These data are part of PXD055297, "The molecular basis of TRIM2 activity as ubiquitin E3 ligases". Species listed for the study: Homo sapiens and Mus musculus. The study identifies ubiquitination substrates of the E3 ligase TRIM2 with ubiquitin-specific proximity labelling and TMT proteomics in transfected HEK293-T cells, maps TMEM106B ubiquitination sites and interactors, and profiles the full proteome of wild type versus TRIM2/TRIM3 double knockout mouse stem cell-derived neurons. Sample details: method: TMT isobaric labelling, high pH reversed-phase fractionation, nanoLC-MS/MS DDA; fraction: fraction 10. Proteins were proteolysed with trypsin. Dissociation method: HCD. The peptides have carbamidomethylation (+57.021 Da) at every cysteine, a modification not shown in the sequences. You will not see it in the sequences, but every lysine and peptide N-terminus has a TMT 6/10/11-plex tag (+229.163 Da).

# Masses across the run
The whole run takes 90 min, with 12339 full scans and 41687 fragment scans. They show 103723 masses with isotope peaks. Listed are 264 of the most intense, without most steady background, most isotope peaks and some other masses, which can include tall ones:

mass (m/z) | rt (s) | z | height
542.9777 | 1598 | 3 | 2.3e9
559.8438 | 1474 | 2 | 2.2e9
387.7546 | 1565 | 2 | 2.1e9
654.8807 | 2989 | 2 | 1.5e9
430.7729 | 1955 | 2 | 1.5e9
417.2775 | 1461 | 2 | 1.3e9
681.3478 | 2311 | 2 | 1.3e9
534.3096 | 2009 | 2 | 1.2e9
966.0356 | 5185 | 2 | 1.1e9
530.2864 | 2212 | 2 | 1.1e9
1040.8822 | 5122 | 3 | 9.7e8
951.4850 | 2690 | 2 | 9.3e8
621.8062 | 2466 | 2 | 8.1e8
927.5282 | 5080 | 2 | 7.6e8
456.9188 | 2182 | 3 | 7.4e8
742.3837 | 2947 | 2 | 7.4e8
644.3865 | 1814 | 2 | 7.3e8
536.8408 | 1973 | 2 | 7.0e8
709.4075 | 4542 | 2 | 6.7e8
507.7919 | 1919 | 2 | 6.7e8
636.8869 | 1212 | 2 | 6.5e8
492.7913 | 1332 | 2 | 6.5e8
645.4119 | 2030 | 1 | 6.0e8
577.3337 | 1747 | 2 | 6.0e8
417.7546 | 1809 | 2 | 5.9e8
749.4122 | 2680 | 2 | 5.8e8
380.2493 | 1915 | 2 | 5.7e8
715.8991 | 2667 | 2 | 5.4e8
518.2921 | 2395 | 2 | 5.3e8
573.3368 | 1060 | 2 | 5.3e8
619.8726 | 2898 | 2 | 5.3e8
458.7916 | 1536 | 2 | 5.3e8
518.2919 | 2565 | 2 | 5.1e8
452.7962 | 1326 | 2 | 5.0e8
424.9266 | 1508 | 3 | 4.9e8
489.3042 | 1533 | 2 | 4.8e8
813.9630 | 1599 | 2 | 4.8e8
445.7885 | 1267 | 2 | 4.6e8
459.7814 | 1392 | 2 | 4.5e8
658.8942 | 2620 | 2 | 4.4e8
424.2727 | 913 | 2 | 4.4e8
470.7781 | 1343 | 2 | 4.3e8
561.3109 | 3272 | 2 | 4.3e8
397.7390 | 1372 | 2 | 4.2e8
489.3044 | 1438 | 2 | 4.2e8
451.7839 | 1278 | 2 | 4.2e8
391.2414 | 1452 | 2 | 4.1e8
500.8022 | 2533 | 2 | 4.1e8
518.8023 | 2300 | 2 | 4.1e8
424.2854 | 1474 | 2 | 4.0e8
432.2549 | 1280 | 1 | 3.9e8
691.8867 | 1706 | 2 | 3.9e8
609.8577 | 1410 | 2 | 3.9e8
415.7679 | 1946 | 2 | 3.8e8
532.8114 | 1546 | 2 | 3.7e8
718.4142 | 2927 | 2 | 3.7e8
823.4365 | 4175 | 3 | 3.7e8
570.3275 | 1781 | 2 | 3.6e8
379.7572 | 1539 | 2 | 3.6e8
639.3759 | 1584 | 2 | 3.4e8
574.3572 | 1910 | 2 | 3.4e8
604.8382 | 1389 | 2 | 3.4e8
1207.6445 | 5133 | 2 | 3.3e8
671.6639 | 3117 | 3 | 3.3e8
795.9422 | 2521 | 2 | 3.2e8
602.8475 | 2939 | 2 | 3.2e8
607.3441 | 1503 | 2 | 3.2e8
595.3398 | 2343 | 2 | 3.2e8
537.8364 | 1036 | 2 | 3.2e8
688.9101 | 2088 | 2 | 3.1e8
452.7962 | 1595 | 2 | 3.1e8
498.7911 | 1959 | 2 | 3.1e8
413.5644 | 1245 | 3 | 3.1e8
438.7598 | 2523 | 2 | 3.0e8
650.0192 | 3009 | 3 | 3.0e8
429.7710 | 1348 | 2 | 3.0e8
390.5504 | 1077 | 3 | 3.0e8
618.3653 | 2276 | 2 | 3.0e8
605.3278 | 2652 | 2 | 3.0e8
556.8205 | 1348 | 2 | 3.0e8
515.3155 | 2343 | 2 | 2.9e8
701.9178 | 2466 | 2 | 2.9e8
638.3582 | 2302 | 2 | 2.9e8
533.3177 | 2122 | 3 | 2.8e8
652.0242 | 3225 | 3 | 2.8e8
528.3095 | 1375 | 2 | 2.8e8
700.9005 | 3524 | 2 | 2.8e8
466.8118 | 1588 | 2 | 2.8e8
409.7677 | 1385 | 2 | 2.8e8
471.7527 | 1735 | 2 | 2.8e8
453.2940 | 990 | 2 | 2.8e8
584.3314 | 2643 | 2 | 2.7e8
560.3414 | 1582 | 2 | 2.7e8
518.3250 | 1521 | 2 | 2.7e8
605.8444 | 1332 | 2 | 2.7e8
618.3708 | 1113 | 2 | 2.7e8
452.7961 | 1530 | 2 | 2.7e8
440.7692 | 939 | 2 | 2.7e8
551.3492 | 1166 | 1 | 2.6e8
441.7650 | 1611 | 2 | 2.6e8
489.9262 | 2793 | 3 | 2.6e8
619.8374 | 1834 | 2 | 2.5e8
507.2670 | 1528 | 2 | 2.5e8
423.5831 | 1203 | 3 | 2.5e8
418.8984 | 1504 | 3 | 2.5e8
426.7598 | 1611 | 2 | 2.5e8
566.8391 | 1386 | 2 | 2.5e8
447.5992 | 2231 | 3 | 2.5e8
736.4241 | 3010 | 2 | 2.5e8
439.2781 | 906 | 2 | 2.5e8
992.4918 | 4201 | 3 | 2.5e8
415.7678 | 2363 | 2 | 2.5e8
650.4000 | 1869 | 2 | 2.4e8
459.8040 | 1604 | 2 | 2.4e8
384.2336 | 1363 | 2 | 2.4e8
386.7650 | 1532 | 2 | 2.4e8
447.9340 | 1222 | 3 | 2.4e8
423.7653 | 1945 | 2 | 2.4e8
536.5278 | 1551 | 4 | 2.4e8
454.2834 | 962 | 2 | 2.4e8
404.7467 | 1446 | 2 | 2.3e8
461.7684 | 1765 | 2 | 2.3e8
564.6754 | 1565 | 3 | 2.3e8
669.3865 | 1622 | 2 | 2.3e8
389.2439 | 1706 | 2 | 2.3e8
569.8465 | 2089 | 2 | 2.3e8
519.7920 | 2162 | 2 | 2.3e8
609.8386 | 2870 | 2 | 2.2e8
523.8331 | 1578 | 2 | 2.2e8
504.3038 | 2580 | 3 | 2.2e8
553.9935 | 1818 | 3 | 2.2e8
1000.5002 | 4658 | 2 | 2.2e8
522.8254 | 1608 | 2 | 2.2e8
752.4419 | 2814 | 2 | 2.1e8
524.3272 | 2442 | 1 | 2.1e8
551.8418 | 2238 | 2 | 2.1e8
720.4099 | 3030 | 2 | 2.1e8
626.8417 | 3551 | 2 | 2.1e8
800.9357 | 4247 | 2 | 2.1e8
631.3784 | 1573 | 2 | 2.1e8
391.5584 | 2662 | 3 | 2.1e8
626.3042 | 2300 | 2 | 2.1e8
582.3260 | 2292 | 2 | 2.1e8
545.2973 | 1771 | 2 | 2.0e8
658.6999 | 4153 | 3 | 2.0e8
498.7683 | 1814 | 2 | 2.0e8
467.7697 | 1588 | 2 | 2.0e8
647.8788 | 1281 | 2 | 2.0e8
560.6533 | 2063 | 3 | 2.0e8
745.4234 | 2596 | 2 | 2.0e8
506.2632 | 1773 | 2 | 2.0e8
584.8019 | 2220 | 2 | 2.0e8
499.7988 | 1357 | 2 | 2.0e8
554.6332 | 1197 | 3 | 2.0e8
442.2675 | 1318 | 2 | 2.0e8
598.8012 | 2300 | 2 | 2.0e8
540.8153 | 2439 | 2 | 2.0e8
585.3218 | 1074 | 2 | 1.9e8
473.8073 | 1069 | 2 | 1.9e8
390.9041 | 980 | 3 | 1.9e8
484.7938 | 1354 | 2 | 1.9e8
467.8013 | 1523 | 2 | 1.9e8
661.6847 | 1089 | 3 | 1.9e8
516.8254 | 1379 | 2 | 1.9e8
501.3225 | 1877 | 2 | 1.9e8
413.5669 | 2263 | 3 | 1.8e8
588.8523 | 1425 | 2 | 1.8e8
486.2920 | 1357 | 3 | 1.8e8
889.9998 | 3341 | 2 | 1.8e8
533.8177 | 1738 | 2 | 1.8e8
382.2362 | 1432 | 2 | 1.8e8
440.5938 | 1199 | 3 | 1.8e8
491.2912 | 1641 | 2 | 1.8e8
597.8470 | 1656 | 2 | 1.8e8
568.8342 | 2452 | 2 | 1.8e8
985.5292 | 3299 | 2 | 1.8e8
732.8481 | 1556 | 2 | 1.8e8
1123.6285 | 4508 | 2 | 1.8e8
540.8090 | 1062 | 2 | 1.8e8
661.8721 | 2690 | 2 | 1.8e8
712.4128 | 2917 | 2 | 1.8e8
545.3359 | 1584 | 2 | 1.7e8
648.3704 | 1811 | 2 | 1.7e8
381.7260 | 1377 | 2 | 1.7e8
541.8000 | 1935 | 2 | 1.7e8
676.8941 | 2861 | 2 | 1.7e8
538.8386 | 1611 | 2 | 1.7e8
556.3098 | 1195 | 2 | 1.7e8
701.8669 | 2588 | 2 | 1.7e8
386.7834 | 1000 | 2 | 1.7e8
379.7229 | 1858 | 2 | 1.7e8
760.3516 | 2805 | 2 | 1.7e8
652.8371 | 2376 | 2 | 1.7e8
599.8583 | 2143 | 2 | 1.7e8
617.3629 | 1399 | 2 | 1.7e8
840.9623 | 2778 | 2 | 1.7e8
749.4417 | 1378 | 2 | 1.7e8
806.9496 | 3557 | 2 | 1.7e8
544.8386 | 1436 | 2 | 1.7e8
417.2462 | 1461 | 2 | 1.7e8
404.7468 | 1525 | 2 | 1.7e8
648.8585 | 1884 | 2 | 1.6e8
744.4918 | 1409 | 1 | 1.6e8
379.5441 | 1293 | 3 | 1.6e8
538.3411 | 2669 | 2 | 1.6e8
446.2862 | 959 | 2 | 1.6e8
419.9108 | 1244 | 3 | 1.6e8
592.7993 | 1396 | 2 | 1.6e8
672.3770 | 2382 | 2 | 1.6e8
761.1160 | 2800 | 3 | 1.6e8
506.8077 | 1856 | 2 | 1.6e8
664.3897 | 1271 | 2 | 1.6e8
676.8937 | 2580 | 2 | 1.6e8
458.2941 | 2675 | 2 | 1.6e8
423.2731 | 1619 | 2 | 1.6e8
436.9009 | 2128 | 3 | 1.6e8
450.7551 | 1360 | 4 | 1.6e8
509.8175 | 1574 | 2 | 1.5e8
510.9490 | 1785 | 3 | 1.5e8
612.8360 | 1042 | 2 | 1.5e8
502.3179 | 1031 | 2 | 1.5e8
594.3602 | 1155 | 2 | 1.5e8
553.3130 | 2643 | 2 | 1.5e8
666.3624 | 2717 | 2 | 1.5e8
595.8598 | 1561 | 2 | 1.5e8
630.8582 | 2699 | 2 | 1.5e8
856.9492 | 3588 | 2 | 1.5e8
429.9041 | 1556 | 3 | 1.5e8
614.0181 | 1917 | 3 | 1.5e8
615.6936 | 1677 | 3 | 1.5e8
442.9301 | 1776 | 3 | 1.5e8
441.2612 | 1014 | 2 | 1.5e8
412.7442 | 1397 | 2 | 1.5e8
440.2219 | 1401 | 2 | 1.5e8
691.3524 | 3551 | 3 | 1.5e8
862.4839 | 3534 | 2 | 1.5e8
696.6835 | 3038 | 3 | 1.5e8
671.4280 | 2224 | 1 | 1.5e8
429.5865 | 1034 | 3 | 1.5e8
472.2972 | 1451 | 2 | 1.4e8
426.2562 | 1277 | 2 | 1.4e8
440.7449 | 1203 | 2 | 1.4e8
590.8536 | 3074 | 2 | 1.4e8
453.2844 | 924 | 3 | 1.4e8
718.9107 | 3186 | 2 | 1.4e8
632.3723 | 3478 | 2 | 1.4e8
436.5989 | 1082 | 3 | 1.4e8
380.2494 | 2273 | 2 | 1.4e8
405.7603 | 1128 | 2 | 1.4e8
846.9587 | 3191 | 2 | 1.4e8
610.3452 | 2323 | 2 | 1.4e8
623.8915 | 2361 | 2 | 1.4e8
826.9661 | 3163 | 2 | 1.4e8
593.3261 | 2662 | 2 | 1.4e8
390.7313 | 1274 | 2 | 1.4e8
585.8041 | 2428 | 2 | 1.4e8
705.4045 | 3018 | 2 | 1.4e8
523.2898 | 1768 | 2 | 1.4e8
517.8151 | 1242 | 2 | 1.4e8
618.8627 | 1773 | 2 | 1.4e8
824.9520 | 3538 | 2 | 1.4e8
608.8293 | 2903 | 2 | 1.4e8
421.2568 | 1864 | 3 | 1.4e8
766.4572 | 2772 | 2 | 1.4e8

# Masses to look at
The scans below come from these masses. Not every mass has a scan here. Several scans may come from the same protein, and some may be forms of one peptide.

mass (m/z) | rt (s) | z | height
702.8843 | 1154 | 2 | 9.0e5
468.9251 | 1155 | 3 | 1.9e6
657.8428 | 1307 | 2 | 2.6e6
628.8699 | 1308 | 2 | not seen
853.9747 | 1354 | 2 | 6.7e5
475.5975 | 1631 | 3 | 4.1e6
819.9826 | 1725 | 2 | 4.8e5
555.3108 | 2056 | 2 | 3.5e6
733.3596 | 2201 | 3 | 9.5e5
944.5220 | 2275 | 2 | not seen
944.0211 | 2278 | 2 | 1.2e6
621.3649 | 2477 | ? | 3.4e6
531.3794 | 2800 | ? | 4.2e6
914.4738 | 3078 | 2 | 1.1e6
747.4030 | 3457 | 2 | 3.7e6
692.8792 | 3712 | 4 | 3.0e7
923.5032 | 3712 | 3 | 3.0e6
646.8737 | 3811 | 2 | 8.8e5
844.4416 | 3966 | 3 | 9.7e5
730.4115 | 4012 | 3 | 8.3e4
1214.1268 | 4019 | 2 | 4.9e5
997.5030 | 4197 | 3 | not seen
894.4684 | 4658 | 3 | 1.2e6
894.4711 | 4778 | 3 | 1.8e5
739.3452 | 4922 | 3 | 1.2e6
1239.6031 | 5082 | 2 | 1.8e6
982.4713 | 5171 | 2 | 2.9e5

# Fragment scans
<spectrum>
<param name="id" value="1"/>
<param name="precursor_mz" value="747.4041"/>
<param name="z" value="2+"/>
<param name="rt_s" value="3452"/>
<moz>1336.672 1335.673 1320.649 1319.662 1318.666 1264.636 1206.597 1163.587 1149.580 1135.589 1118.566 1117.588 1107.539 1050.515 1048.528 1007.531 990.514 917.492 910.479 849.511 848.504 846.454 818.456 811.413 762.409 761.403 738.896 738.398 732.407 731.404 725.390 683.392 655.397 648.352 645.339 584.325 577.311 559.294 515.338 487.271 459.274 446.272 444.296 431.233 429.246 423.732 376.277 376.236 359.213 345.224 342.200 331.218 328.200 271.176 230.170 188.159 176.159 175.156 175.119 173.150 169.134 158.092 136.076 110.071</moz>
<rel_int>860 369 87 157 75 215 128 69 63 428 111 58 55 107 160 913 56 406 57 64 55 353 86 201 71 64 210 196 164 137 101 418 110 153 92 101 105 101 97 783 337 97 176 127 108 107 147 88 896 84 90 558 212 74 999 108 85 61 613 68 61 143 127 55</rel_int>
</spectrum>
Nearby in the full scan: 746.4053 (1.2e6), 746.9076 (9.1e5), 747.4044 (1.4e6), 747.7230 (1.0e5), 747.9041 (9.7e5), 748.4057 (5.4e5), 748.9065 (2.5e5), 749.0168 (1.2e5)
First choice: EQPVYAMTGLR, probability 0.99
Protein: Acylglycerol kinase, mitochondrial (Agk, Q9ESW4)
Interpreted peaks: imm Y 136.076 | y1-NH3 158.092 | y1 175.119 | tag ion 230.170 | y2-NH3 271.176 | y3-NH3 328.200 | a1 331.218 | y3 345.224 | b1 359.213 | y4-NH3 429.246 | y4 446.272 | a2 459.274 | b2 487.271 | y5 577.311 | b3 584.325 | y6 648.352 | a4 655.397 | b4 683.392 | p-H2O 2+ 738.398 | p-NH3 2+ 738.896 | y7 811.413 | a5 818.456 | b5 846.454 | y8 910.479 | b6 917.492 | y9-NH3 990.514 | y9 1007.531 | b7 1048.528 | y10-H2O 1117.588 | y10-NH3 1118.566 | y10 1135.589 | b8 1149.580 | b9 1206.597

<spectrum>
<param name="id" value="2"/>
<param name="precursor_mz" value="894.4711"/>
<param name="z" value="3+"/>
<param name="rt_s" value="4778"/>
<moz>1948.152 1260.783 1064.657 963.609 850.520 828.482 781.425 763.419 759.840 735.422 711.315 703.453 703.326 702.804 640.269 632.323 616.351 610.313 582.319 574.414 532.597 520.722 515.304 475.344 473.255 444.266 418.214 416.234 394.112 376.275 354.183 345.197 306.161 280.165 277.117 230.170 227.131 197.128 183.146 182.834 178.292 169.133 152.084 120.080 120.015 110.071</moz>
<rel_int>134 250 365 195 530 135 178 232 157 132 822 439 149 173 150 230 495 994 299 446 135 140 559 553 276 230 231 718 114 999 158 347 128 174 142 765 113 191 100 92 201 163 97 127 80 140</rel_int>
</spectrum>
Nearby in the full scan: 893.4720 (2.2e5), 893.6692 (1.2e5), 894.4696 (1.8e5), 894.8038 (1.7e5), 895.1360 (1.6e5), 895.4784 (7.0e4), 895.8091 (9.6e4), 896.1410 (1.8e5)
First choice: AN[Deamidated]GHPQQNGDGDPVTLFEVVK, probability 0.95
Protein: Cohesin subunit SA-1 (Stag1, Q9D3E6)
Interpreted peaks: imm H 110.071 | imm F 120.080 | internal PV-CO 169.133 | internal PV 197.128 | tag ion 230.170 | internal FE 277.117 | b5 2+ 354.183 | y1 376.275 | b2 416.234 | b6 2+ 418.214 | b3 473.255 | y2 475.344 | y3 574.414 | a4 582.319 | b4 610.313 | internal PQQNGD 640.269 | b12-NH3 2+ 702.804 | y4 703.453 | b12 2+ 711.315 | b13 2+ 759.840 | y5 850.520 | y6 963.609 | y7 1064.657 | y9 1260.783

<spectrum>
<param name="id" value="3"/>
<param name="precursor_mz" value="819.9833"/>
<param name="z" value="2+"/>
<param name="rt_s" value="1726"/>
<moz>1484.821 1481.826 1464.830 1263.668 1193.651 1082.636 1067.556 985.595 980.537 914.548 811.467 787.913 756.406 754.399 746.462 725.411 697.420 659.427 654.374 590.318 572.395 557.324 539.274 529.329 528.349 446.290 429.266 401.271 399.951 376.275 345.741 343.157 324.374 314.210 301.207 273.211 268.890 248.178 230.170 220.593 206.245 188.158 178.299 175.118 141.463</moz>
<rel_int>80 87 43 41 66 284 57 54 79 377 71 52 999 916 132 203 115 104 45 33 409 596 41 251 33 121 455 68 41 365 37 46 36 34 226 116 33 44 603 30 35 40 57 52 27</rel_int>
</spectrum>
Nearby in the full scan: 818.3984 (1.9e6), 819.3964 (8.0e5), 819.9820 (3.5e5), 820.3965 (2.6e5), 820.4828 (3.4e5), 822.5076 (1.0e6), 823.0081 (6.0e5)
First choice: AQQPAPASSPVK, probability 0.99
Protein: Myocardin-related transcription factor A (Mrtfa, Q8K4J6)
Interpreted peaks: tag ion 230.170 | a1 273.211 | b1 301.207 | y1 376.275 | a2 401.271 | b2 429.266 | a3 529.329 | b3 557.324 | y3 572.395 | b4 654.374 | y4 659.427 | a5 697.420 | b5 725.411 | y5 746.462 | p-NH3 2+ 811.467 | y7 914.548 | b8 980.537 | b9 1067.556 | y9 1082.636

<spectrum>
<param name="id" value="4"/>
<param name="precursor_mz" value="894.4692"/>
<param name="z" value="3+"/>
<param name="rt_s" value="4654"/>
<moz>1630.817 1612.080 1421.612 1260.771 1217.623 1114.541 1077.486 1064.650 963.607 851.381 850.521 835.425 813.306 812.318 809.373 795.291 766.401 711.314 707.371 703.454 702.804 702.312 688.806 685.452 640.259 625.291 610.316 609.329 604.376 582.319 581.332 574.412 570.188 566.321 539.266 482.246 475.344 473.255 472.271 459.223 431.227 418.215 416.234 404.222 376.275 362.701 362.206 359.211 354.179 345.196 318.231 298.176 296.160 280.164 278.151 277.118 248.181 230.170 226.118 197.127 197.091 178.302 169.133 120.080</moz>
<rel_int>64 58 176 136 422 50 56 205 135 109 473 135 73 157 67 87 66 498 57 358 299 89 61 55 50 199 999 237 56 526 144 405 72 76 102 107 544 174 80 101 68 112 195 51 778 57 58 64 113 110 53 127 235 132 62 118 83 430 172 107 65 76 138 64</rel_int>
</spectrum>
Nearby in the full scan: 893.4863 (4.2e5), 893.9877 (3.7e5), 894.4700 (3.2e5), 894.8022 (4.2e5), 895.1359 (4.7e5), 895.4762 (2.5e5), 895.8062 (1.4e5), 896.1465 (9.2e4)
Same precursor as scan 2, but 2 min earlier. The peaks in common include that scan's y1, y2, y3, y4, y5, y6, y7 and y9.
First choice: AN[Deamidated]GHPQQNGDGDPVTLFEVVK, probability 0.98
Protein: Cohesin subunit SA-1 (Stag1, Q9D3E6)
Interpreted peaks: imm F 120.080 | internal PV-CO 169.133 | internal PV 197.127 | internal PQ 226.118 | tag ion 230.170 | internal FE 277.118 | internal PVT-H2O 280.164 | internal PVT 298.176 | internal PQQ 354.179 | internal TLF 362.206 | y1 376.275 | b2 416.234 | b6 2+ 418.215 | b3 473.255 | y2 475.344 | b7 2+ 482.246 | b8 2+ 539.266 | y3 574.412 | a4 582.319 | b4 610.316 | b10 2+ 625.291 | b12-H2O 2+ 702.312 | b12-NH3 2+ 702.804 | y4 703.454 | b5 707.371 | b12 2+ 711.314 | b14 2+ 809.373 | b6 835.425 | y5 850.521 | b15-NH3 2+ 851.381 | y6 963.607 | y7 1064.650 | y9 1260.771 | b12 1421.612

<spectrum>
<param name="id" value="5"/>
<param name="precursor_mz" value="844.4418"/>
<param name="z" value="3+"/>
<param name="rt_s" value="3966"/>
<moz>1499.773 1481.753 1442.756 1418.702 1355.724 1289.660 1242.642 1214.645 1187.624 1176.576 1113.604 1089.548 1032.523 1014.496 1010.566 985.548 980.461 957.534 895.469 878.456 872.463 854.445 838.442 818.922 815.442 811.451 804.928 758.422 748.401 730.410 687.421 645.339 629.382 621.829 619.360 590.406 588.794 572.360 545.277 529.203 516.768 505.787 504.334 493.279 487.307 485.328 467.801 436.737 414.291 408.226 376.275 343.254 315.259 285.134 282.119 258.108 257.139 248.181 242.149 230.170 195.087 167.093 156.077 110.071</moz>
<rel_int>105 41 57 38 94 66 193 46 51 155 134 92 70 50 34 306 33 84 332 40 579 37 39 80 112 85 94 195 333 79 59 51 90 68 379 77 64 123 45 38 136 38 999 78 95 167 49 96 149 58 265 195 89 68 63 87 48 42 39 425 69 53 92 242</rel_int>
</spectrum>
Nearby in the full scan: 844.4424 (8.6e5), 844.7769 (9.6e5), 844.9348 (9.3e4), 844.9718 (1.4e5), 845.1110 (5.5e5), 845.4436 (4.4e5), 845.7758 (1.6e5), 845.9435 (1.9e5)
First choice: LAASGEGGLQELSGHFEN[Deamidated]QK, probability 0.99
Protein: Drebrin (Dbn1, Q9QXS6)
Interpreted peaks: imm H 110.071 | internal GH-CO 167.093 | internal GH 195.087 | tag ion 230.170 | internal LQ 242.149 | internal HF-CO 257.139 | internal QE 258.108 | internal SGH 282.119 | internal HF 285.134 | a1 315.259 | b1 343.254 | y1 376.275 | b2 414.291 | b3 485.328 | y2-NH3 487.307 | y2 504.334 | y6 2+ 516.768 | internal HFEN[Deamidated] 529.203 | y7 2+ 545.277 | b4 572.360 | y8 2+ 588.794 | y3 619.360 | b5 629.382 | y9 2+ 645.339 | y4 748.401 | b6 758.422 | b7 815.442 | b15 2+ 818.922 | p-H2O 3+ 838.442 | b8-H2O 854.445 | b8 872.463 | y5-NH3 878.456 | y5 895.469 | b9 985.548 | b18 2+ 1014.496 | y6 1032.523 | y7 1089.548 | b10 1113.604 | y8 1176.576 | a11 1214.645 | b11 1242.642 | y9 1289.660 | b12 1355.724 | y10 1418.702 | b13 1442.756 | b14-H2O 1481.753 | b14 1499.773

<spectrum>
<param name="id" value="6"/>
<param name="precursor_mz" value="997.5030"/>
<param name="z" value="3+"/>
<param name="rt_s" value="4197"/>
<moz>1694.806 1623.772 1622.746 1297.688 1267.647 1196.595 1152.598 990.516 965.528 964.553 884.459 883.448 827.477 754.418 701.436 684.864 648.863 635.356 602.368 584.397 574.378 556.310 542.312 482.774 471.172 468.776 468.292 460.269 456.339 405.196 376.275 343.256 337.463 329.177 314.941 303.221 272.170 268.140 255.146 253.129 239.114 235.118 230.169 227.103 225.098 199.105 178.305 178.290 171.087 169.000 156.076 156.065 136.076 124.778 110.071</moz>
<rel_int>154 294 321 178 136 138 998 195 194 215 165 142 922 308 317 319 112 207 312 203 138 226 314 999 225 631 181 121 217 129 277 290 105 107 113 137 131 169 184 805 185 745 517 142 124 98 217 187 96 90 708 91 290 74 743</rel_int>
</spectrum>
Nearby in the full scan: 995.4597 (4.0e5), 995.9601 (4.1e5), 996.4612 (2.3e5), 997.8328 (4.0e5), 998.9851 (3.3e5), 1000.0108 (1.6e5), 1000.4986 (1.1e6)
First choice: LIQQDHFWAPEEDPATEGGATPVPR, probability 0.99
Protein: Capping protein, Arp2/3 and myosin-I linker protein 2 (Carmil2, Q3V3V9)
Interpreted peaks: imm H 110.071 | internal PE 227.103 | tag ion 230.169 | y2-NH3 255.146 | y2 272.170 | b1 343.256 | b2 456.339 | y4 468.292 | internal PEED 471.172 | b6 2+ 482.774 | b7 2+ 556.310 | b3 584.397 | b9 2+ 684.864 | y8 754.418 | b5 827.477 | y9 883.448 | b6 964.553 | y12 1152.598 | y13 1267.647 | b8 1297.688 | y16 1622.746

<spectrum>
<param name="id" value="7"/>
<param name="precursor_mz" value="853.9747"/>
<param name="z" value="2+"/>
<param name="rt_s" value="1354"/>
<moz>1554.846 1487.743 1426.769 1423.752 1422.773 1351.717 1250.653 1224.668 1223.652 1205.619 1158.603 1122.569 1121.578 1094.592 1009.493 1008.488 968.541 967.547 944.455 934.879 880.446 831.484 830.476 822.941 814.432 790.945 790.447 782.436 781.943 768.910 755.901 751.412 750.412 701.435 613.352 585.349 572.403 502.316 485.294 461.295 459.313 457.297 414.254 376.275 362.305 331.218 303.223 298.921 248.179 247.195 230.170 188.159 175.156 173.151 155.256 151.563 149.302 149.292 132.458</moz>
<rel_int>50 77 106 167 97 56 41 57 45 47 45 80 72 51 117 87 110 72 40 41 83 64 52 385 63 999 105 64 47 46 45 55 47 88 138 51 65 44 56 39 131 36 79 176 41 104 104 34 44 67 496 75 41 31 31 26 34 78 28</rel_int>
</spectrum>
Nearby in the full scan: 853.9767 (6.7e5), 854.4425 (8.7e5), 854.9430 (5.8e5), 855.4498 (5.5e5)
First choice: none found

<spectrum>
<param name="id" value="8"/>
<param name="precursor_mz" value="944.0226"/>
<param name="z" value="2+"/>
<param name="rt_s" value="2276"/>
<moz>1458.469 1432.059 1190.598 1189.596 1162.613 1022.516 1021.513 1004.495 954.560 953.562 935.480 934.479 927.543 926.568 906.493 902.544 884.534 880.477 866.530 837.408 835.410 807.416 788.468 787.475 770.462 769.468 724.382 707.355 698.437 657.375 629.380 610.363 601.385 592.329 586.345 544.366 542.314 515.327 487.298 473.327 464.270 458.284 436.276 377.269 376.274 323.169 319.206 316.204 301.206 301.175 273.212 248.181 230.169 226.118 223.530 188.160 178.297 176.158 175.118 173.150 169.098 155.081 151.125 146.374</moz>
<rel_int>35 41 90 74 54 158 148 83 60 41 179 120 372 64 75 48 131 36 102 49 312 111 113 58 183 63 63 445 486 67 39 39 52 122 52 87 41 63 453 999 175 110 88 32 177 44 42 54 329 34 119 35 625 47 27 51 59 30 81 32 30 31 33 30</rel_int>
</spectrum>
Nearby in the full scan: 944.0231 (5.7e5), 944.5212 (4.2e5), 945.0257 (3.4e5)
First choice: AYQDQVSPAPGAPK, probability 0.99
Protein: Myocardin-related transcription factor A (Mrtfa, Q8K4J6)
Interpreted peaks: internal PG 155.081 | internal PA 169.098 | internal APG 226.118 | tag ion 230.169 | a1 273.212 | b1 301.206 | internal PAPG 323.169 | y1 376.274 | a2 436.276 | b2 464.270 | y2 473.327 | y3 544.366 | b3 592.329 | y4 601.385 | y5 698.437 | b4 707.355 | y6 769.468 | a5 807.416 | b5 835.410 | y7 866.530 | b6 934.479 | y8 953.562 | b7-NH3 1004.495 | b7 1021.513 | b7 isotope 1022.516 | b9 1189.596 | b9 isotope 1190.598

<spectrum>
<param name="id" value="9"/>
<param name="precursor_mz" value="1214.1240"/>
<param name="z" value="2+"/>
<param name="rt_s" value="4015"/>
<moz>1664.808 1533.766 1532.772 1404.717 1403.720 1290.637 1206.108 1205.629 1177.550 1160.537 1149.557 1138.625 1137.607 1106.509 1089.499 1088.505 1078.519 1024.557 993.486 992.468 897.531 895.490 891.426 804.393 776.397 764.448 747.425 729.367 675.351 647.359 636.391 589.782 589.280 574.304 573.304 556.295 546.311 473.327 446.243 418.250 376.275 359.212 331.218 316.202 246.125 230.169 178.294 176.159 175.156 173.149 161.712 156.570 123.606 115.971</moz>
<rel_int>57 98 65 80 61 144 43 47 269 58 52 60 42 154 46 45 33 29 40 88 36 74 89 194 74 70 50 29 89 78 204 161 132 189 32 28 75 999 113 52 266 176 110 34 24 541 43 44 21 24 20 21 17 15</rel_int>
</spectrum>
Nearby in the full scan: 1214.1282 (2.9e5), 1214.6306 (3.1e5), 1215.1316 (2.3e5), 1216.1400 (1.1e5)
First choice: ESQTESTNAILEMQYPK, probability 0.99
Protein: Lysine-specific demethylase 2A (Kdm2a, P59997)
Interpreted peaks: tag ion 230.169 | a1 331.218 | b1 359.212 | y1 376.275 | a2 418.250 | b2 446.243 | y2 473.327 | a3 546.311 | b3-H2O 556.295 | b3 574.304 | y3 636.391 | a4 647.359 | b4 675.351 | y4-NH3 747.425 | y4 764.448 | a5 776.397 | b5 804.393 | b6 891.426 | y5 895.490 | b7 992.468 | a8 1078.519 | b8-H2O 1088.505 | b8-NH3 1089.499 | b8 1106.509 | y7 1137.607 | a9 1149.557 | b9-NH3 1160.537 | b9 1177.550 | b10 1290.637 | b11 1403.720 | b11 isotope 1404.717 | b12 1532.772 | b12 isotope 1533.766

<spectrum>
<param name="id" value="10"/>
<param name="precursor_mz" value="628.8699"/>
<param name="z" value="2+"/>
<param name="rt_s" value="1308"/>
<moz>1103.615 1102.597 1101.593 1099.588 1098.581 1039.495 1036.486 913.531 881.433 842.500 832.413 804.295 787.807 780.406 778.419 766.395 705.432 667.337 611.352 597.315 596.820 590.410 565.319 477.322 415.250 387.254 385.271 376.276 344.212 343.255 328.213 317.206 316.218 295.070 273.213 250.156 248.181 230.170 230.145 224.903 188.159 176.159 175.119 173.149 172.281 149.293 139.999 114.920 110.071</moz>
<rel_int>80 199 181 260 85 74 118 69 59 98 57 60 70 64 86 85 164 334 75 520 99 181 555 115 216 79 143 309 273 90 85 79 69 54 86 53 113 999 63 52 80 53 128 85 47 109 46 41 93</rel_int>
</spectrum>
First choice: NAHDLTK, probability 0.99
Protein: Cohesin subunit SA-1 (Stag1, Q9D3E6)
Interpreted peaks: imm H 110.071 | tag ion 230.170 | a1 316.218 | b1 344.212 | y1 376.276 | a2 387.254 | b2 415.250 | y2 477.322 | y3 590.410 | b4 667.337 | y4 705.432 | y5 842.500 | y6 913.531

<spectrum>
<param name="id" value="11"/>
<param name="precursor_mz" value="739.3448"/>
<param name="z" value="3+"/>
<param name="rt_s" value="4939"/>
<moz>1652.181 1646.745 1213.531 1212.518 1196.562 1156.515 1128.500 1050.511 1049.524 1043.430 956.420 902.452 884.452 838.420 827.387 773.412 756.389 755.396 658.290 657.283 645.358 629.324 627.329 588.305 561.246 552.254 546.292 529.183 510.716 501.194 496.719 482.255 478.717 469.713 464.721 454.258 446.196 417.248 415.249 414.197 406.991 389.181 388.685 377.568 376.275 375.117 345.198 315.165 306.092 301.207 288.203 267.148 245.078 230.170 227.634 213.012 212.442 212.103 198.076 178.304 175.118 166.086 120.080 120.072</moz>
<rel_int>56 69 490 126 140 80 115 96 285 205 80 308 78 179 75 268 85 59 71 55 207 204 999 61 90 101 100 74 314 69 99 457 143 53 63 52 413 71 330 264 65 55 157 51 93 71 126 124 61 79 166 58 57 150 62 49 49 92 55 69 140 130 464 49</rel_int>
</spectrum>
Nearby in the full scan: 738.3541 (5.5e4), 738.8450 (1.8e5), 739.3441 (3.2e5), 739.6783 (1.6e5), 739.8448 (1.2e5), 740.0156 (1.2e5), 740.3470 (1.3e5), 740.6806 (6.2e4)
First choice: DHFM[Oxidation]DEFFEQVEEIR, probability 0.99
Protein: Syntaxin-1B (Stx1b, P61264)
Interpreted peaks: imm F 120.080 | y1 175.118 | tag ion 230.170 | internal DE 245.078 | y2 288.203 | b3 2+ 315.165 | b1 345.198 | b4 2+ 388.685 | y3 417.248 | b5 2+ 446.196 | a2 454.258 | b2 482.255 | b6 2+ 510.716 | y4 546.292 | b3 629.324 | y5 645.358 | y6-H2O 755.396 | y6-NH3 756.389 | y6 773.412 | b5-CH4SO 827.387 | y7-H2O 884.452 | y7 902.452 | y8 1049.524

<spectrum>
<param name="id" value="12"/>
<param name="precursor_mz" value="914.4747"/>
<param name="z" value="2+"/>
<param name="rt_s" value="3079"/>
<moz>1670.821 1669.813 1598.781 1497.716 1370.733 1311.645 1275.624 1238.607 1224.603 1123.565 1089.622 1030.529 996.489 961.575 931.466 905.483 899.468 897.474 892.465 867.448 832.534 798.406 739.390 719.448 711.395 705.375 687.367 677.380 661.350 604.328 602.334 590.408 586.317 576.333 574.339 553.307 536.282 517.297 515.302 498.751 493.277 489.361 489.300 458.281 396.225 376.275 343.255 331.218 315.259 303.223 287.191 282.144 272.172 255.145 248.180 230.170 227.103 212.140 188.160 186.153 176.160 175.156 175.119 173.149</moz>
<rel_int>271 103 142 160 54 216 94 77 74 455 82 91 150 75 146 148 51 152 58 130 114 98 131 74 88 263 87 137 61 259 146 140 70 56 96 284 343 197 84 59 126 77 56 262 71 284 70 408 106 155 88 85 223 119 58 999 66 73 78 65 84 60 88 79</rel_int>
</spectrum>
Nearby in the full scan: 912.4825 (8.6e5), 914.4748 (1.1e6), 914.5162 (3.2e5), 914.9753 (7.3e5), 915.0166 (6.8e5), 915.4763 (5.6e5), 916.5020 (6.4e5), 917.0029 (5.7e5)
First choice: TWSTPEVTGSPPSPR, probability 0.99
Protein: Rab9 effector protein with kelch motifs (Rabepk, Q8VCH5)
Interpreted peaks: y1 175.119 | internal PE 227.103 | tag ion 230.170 | y2-NH3 255.145 | y2 272.172 | internal SPP 282.144 | a1 303.223 | b1 331.218 | a2 489.300 | b2 517.297 | y5-NH3 536.282 | y5 553.307 | a3 576.333 | b3-H2O 586.317 | b3 604.328 | a4 677.380 | b4-H2O 687.367 | b4 705.375 | y8 798.406 | y9 897.474 | p-H2O 2+ 905.483 | b6 931.466 | b7 1030.529 | y11 1123.565 | y12 1224.603 | b10 1275.624 | y13 1311.645 | y14 1497.716

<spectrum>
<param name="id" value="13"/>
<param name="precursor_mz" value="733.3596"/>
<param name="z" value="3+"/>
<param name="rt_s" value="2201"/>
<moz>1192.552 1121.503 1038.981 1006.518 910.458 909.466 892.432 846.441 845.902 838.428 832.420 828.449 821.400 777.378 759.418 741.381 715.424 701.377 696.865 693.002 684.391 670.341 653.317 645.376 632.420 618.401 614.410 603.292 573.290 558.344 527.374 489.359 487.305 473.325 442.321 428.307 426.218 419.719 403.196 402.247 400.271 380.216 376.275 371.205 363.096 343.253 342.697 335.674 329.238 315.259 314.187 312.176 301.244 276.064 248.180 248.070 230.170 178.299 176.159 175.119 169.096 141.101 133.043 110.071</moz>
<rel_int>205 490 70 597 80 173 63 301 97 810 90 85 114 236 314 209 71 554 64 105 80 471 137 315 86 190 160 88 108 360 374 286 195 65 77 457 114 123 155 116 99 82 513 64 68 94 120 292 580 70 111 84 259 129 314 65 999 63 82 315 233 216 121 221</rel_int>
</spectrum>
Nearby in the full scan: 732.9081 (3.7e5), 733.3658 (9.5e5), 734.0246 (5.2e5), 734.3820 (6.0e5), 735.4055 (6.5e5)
First choice: VASASGGSCDAPAPAPFNHR, probability 0.99
Protein: Drebrin (Dbn1, Q9QXS6)
Interpreted peaks: imm H 110.071 | imm C(cam) 133.043 | internal AP-CO 141.101 | internal AP 169.096 | y1 175.119 | tag ion 230.170 | internal SC 248.070 | internal CD 276.064 | a1 301.244 | y2 312.176 | b1 329.238 | y5 2+ 335.674 | internal SCD 363.096 | b2 400.271 | y7 2+ 419.719 | y3 426.218 | b3 487.305 | b4 558.344 | y4 573.290 | b5 645.376 | y5-NH3 653.317 | y5 670.341 | b6-H2O 684.391 | y6 741.381 | b7 759.418 | y7-NH3 821.400 | b8-H2O 828.449 | y7 838.428 | b8 846.441 | y8-NH3 892.432 | y8 909.466 | y9 1006.518 | b10 1121.503 | b11 1192.552

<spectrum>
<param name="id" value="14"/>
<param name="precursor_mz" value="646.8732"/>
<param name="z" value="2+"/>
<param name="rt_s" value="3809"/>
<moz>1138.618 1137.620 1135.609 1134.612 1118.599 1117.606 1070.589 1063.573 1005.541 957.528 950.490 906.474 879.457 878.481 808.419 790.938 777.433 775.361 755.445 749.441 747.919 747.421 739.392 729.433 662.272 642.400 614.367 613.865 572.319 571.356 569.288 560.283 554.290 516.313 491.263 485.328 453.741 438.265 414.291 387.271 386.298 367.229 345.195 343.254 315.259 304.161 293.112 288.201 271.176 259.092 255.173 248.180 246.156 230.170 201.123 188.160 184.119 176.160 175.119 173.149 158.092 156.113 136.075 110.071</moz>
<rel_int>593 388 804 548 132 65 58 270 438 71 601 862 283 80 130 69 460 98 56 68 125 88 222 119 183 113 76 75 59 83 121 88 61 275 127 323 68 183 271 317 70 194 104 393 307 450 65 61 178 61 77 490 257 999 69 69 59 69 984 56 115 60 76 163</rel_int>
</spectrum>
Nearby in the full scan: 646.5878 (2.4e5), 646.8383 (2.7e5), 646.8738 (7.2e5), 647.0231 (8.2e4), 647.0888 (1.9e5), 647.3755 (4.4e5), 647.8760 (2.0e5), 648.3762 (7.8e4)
First choice: LAAYEEVIR, probability 0.99
Protein: Drebrin (Dbn1, Q9QXS6)
Interpreted peaks: imm Y 136.075 | y1-NH3 158.092 | y1 175.119 | tag ion 230.170 | internal EE 259.092 | y2-NH3 271.176 | y2 288.201 | internal YE 293.112 | a1 315.259 | b1 343.254 | a2 386.298 | y3 387.271 | b2 414.291 | b3 485.328 | y4 516.313 | a5 749.441 | b5 777.433 | y6 808.419 | a6 878.481 | y7 879.457 | b6 906.474 | y8 950.490 | b7 1005.541

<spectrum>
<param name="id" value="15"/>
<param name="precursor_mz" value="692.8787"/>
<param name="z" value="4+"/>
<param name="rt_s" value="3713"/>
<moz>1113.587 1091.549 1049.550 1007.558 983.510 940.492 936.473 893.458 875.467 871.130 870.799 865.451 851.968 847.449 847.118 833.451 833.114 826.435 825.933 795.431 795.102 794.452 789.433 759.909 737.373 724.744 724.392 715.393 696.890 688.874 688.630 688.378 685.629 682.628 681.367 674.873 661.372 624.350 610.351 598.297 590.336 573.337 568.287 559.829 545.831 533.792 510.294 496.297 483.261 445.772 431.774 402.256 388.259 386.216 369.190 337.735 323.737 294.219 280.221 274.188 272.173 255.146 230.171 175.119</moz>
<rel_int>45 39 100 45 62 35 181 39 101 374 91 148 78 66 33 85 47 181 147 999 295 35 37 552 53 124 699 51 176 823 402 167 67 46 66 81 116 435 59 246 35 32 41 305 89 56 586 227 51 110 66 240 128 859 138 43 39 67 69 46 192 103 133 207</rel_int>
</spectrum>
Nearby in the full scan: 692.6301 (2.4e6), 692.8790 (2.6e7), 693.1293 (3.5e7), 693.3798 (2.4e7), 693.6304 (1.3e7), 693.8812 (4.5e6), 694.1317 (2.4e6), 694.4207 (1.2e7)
First choice: KSESEVEEAAAIIAQRPDNPR, probability 0.99
Protein: Drebrin (Dbn1, Q9QXS6)
Interpreted peaks: y1 175.119 | tag ion 230.171 | y2-NH3 255.146 | y2 272.173 | b1 2+ 294.219 | b2 2+ 337.735 | y3-NH3 369.190 | y3 386.216 | b3 2+ 402.256 | b4 2+ 445.772 | b5 2+ 510.294 | y9 2+ 533.792 | b6 2+ 559.829 | y10 2+ 590.336 | y5 598.297 | b7 2+ 624.350 | y12 2+ 661.372 | p-H2O 4+ 688.378 | p-NH3 4+ 688.630 | b8 2+ 688.874 | y13 2+ 696.890 | b9 2+ 724.392 | y6-NH3 737.373 | b10 2+ 759.909 | b18 3+ 795.102 | b11 2+ 795.431 | y15 2+ 825.933 | y15 2+ isotope 826.435 | b19 3+ 833.114 | b19 3+ isotope 833.451 | b12 2+ 851.968 | y16 2+ 875.467 | y8-NH3 936.473 | y18 2+ 983.510 | y9-NH3 1049.550 | y20 2+ 1091.549

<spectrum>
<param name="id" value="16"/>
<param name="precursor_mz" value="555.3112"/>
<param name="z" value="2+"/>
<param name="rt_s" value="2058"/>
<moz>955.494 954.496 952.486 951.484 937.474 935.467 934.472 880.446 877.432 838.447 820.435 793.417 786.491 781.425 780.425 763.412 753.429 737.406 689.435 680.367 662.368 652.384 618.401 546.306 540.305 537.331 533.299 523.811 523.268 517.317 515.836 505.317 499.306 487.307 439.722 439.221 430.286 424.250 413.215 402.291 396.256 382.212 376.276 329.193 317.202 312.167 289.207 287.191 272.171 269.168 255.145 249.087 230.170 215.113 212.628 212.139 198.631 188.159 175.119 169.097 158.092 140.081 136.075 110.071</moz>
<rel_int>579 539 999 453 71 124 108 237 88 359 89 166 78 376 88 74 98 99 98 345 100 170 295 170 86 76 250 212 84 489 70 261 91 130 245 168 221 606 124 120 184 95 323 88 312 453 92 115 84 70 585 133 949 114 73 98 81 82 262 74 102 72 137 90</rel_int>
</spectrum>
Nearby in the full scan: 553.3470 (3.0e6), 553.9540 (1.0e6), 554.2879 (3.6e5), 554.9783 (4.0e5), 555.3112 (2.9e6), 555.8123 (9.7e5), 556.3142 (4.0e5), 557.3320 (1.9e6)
First choice: SISYTGPR, probability 0.99
Protein: Acylglycerol kinase, mitochondrial (Agk, Q9ESW4)
Interpreted peaks: imm Y 136.075 | y1-NH3 158.092 | y1 175.119 | tag ion 230.170 | y2-NH3 255.145 | y2 272.171 | a1 289.207 | y3-NH3 312.167 | b1 317.202 | y3 329.193 | a2 402.291 | y4-NH3 413.215 | b2 430.286 | b3-H2O 499.306 | b3 517.317 | p-H2O 2+ 546.306 | b4-H2O 662.368 | a5 753.429 | b5-H2O 763.412 | b5 781.425 | y7 793.417 | b6-H2O 820.435 | b6 838.447

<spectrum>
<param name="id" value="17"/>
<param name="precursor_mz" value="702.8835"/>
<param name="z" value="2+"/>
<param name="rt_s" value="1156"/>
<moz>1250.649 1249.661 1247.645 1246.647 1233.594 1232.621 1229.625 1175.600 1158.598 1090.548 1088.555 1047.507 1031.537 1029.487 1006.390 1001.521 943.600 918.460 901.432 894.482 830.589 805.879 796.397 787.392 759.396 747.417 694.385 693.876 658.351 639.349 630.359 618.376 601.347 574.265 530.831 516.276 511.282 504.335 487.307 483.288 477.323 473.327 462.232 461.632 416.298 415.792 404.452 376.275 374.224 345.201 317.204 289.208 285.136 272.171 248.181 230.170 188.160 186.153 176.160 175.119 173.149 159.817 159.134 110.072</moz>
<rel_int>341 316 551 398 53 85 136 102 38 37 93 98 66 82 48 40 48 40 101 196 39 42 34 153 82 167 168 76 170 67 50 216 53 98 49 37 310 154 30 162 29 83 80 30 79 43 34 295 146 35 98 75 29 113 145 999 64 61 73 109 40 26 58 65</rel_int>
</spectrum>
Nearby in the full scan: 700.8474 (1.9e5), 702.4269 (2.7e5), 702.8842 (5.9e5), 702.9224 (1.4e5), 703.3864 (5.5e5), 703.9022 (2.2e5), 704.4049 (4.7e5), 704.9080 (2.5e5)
First choice: SGHFENQK, probability 0.99
Protein: Drebrin (Dbn1, Q9QXS6)
Interpreted peaks: imm H 110.072 | tag ion 230.170 | a1 289.208 | b1 317.204 | b2 374.224 | y1 376.275 | a3 483.288 | y2-NH3 487.307 | y2 504.335 | b3 511.282 | y6 2+ 516.276 | y3-NH3 601.347 | y3 618.376 | a4 630.359 | b4 658.351 | p-H2O 2+ 693.876 | y4 747.417 | a5 759.396 | b5 787.392 | y5 894.482 | b6 901.432 | b7 1029.487 | y6 1031.537 | y7 1088.555

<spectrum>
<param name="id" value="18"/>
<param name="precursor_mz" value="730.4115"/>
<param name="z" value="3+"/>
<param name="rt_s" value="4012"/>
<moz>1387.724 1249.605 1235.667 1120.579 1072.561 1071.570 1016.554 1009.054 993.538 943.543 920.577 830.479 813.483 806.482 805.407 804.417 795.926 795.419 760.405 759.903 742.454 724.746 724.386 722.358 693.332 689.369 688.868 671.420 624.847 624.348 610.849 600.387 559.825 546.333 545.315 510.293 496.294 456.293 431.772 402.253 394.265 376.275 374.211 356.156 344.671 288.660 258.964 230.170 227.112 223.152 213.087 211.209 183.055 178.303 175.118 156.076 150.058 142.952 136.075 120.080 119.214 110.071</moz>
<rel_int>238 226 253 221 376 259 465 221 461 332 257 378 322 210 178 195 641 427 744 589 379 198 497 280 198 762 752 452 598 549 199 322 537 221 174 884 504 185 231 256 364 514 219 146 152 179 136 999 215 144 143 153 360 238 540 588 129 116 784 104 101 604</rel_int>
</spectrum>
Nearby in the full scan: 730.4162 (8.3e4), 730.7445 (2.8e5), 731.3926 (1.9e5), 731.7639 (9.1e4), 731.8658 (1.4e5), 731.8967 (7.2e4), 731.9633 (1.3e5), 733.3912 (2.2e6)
Relative to scan 15, this peptide measures about 579.27 Da lighter. The peaks in common include that scan's b5 2+, b6 2+, b7 2+, b8 2+, b9 2+, b10 2+, b11 2+ and y1.
First choice: KSESEVEEAAAIIAQR, probability 0.99
Protein: Drebrin (Dbn1, Q9QXS6)
Interpreted peaks: y1 175.118 | tag ion 230.170 | y3 374.211 | b3 2+ 402.253 | b5 2+ 510.293 | b6 2+ 559.825 | y5 600.387 | b7 2+ 624.348 | b7 2+ isotope 624.847 | y6 671.420 | b8 2+ 688.868 | b8 2+ isotope 689.369 | b9 2+ 724.386 | p-NH3 3+ 724.746 | y7 742.454 | b10 2+ 759.903 | b10 2+ isotope 760.405 | b11 2+ 795.419 | b11 2+ isotope 795.926 | y8 813.483 | y10 1071.570

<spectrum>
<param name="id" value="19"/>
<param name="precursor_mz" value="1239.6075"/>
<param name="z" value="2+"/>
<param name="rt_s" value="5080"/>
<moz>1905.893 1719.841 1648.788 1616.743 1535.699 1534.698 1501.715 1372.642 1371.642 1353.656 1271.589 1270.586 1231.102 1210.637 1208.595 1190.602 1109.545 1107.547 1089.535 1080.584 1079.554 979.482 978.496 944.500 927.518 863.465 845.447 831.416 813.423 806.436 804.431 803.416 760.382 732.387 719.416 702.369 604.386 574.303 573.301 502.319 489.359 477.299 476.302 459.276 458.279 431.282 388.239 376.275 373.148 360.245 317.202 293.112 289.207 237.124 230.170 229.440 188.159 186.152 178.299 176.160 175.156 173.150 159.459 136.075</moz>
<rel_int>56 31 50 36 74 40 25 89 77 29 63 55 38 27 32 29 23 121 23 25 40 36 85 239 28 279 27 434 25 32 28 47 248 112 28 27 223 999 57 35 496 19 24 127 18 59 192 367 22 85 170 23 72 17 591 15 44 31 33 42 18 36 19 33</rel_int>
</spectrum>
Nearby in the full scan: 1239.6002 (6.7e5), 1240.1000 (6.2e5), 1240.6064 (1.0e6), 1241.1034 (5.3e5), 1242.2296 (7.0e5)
First choice: SAADWALYTYEDGSDDLK, probability 0.99
Protein: Drebrin (Dbn1, Q9QXS6)
Interpreted peaks: imm Y 136.075 | tag ion 230.170 | a1 289.207 | internal YE 293.112 | b1 317.202 | a2 360.245 | internal ADW 373.148 | y1 376.275 | b2 388.239 | a3 431.282 | b3 459.276 | y2 489.359 | b4 574.303 | y3 604.386 | y4 719.416 | a5 732.387 | b5 760.382 | y5 806.436 | b6 831.416 | y6-H2O 845.447 | y6 863.465 | b7 944.500 | y7 978.496 | y8-H2O 1089.535 | b9-H2O 1190.602 | b9 1208.595 | p-NH3 2+ 1231.102 | y9 1270.586 | y9 isotope 1271.589 | b10-H2O 1353.656 | y10 1371.642 | y10 isotope 1372.642 | y11 1534.698

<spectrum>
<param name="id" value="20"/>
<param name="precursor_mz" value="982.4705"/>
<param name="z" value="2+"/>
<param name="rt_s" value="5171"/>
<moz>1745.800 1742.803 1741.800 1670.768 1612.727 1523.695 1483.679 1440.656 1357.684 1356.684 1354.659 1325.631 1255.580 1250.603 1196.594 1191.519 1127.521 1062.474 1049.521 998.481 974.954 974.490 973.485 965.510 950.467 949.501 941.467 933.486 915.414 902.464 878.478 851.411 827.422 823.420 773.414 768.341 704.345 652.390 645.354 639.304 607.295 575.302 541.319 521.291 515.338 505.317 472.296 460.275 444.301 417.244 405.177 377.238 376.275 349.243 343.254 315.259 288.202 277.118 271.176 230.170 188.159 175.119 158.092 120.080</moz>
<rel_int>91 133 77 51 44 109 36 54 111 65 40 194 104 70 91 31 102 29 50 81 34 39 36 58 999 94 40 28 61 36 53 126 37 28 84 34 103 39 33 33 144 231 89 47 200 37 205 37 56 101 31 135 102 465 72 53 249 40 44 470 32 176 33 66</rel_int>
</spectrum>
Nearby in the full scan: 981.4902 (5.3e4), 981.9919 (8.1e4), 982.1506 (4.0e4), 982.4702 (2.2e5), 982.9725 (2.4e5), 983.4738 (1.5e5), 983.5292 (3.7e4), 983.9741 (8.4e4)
Against scan 11, this peptide measures about 252.09 Da lighter. Shared peaks include that scan's y1, y2, y3, y5, y6, y7 and y8. Moved by the same mass: that scan's b3 to 377.238 (b1 here).
First choice: FM[Oxidation]DEFFEQVEEIR, probability 0.99
Protein: Syntaxin-1B (Stx1b, P61264) (or a close relative)
Interpreted peaks: imm F 120.080 | y1-NH3 158.092 | y1 175.119 | tag ion 230.170 | y2-NH3 271.176 | y2 288.202 | a1 349.243 | b1 377.238 | internal FEQ 405.177 | y3 417.244 | b2-CH4SO 460.275 | b3-CH4SO 575.302 | b3 639.304 | y5 645.354 | b4-CH4SO 704.345 | b4 768.341 | y6 773.414 | b5-CH4SO 851.411 | y7 902.464 | b5 915.414 | p-CH4SO 2+ 950.467 | b6-CH4SO 998.481 | y8 1049.521 | b6 1062.474 | b7-CH4SO 1127.521 | b7 1191.519 | y9 1196.594 | b8-CH4SO 1255.580 | y10 1325.631 | y11 1440.656 | y12-CH4SO 1523.695 | b11-CH4SO 1612.727

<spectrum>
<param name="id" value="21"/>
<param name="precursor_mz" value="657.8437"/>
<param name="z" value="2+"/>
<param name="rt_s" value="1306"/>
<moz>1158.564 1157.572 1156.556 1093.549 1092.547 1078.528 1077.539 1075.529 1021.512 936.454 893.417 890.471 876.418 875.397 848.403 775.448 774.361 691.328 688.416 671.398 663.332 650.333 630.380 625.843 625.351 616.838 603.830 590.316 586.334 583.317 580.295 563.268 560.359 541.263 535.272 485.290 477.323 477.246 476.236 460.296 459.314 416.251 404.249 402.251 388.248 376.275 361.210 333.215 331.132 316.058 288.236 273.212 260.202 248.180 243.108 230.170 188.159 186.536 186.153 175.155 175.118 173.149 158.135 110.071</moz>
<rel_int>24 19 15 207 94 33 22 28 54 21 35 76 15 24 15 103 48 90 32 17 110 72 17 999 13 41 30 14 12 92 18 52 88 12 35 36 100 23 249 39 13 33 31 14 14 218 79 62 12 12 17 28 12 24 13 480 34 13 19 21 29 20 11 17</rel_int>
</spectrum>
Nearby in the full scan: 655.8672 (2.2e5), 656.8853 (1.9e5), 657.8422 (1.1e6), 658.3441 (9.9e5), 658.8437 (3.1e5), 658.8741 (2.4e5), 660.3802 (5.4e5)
First choice: MDSQM[Oxidation]TK, probability 0.99
Protein: Syntaxin-1B (Stx1b, P61264)
Interpreted peaks: tag ion 230.170 | a1 333.215 | b1 361.210 | y1 376.275 | y2-H2O 459.314 | y2-NH3 460.296 | b2 476.236 | y2 477.323 | a3 535.272 | y3-CH4SO 560.359 | b3 563.268 | p-CH4SO 2+ 625.843 | a4 663.332 | y4-CH4SO 688.416 | b4 691.328 | b5-CH4SO 774.361 | y5-CH4SO 775.448 | y6-CH4SO 890.471

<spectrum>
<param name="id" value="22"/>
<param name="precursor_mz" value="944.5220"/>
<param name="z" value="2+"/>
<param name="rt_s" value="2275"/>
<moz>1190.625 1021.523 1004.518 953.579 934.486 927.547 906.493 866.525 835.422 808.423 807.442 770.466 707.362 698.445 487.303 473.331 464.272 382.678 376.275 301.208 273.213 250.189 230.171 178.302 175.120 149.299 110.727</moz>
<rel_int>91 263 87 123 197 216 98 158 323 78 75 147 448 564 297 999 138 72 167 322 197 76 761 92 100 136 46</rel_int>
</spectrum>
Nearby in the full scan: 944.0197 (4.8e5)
First choice: AYQDQVSPAPGAPK selected as M+1, probability 0.99
Protein: Myocardin-related transcription factor A (Mrtfa, Q8K4J6)
Interpreted peaks: tag ion 230.171 | a1 273.213 | b1 301.208 | y1 376.275 | b2 464.272 | y2 473.331 | y5 698.445 | b4 707.362 | b5 835.422 | y7 866.525 | a6 906.493 | b6 934.486 | y8 953.579 | b7 1021.523

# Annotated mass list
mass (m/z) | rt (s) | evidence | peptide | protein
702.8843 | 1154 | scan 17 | SGHFENQK | Dbn1
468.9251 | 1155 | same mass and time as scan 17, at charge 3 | SGHFENQK | Dbn1
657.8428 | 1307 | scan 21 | MDSQM[Oxidation]TK | Stx1b
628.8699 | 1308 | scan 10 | NAHDLTK | Stag1
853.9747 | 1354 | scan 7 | unassigned | -
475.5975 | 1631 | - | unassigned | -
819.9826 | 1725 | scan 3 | AQQPAPASSPVK | Mrtfa
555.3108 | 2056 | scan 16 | SISYTGPR | Agk
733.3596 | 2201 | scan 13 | VASASGGSCDAPAPAPFNHR | Dbn1
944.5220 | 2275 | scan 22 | AYQDQVSPAPGAPK selected as M+1 | Mrtfa
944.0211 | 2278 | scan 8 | AYQDQVSPAPGAPK | Mrtfa
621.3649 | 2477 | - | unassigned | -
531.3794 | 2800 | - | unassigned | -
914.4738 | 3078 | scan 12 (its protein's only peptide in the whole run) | TWSTPEVTGSPPSPR | Rabepk (rests on one peptide)
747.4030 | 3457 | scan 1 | EQPVYAMTGLR | Agk
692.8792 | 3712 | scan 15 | KSESEVEEAAAIIAQRPDNPR | Dbn1
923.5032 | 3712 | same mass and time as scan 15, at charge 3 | KSESEVEEAAAIIAQRPDNPR | Dbn1
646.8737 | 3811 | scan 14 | LAAYEEVIR | Dbn1
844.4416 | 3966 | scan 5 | LAASGEGGLQELSGHFEN[Deamidated]QK | Dbn1
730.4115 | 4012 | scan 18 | KSESEVEEAAAIIAQR | Dbn1
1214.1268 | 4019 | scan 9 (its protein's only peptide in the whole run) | ESQTESTNAILEMQYPK | Kdm2a (rests on one peptide)
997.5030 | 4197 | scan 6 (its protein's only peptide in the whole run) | LIQQDHFWAPEEDPATEGGATPVPR | Carmil2 (rests on one peptide)
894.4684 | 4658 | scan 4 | AN[Deamidated]GHPQQNGDGDPVTLFEVVK | Stag1
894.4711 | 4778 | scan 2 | AN[Deamidated]GHPQQNGDGDPVTLFEVVK | Stag1
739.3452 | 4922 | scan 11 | DHFM[Oxidation]DEFFEQVEEIR | Stx1b
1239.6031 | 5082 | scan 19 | SAADWALYTYEDGSDDLK | Dbn1
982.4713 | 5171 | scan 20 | FM[Oxidation]DEFFEQVEEIR | Stx1b (or a close relative)

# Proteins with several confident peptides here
- Scans 1 and 16: 2 peptides of Acylglycerol kinase, mitochondrial (Agk, Q9ESW4). These scans cover residues 200-210 and 251-258 of its 421 residues.
- Scans 2, 4 and 10: 2 peptides of Cohesin subunit SA-1 (Stag1, Q9D3E6). These scans cover residues 72-92 and 703-709 of its 1258 residues.
- Scans 3, 8 and 22: 2 peptides of Myocardin-related transcription factor A (Mrtfa, Q8K4J6). These scans cover residues 417-430 and 598-609 of its 964 residues.
- Scans 5, 13, 14, 15, 17, 18 and 19: 7 peptides of Drebrin (Dbn1, Q9QXS6). These scans cover residues 14-22, 25-62, 271-291 and 300-319 of its 706 residues.
- Scans 11, 20 and 21: 3 peptides of Syntaxin-1B (Stx1b, P61264). These scans cover residues 26-40 and 182-188 of its 288 residues. 1 of the peptides could also come from a close relative.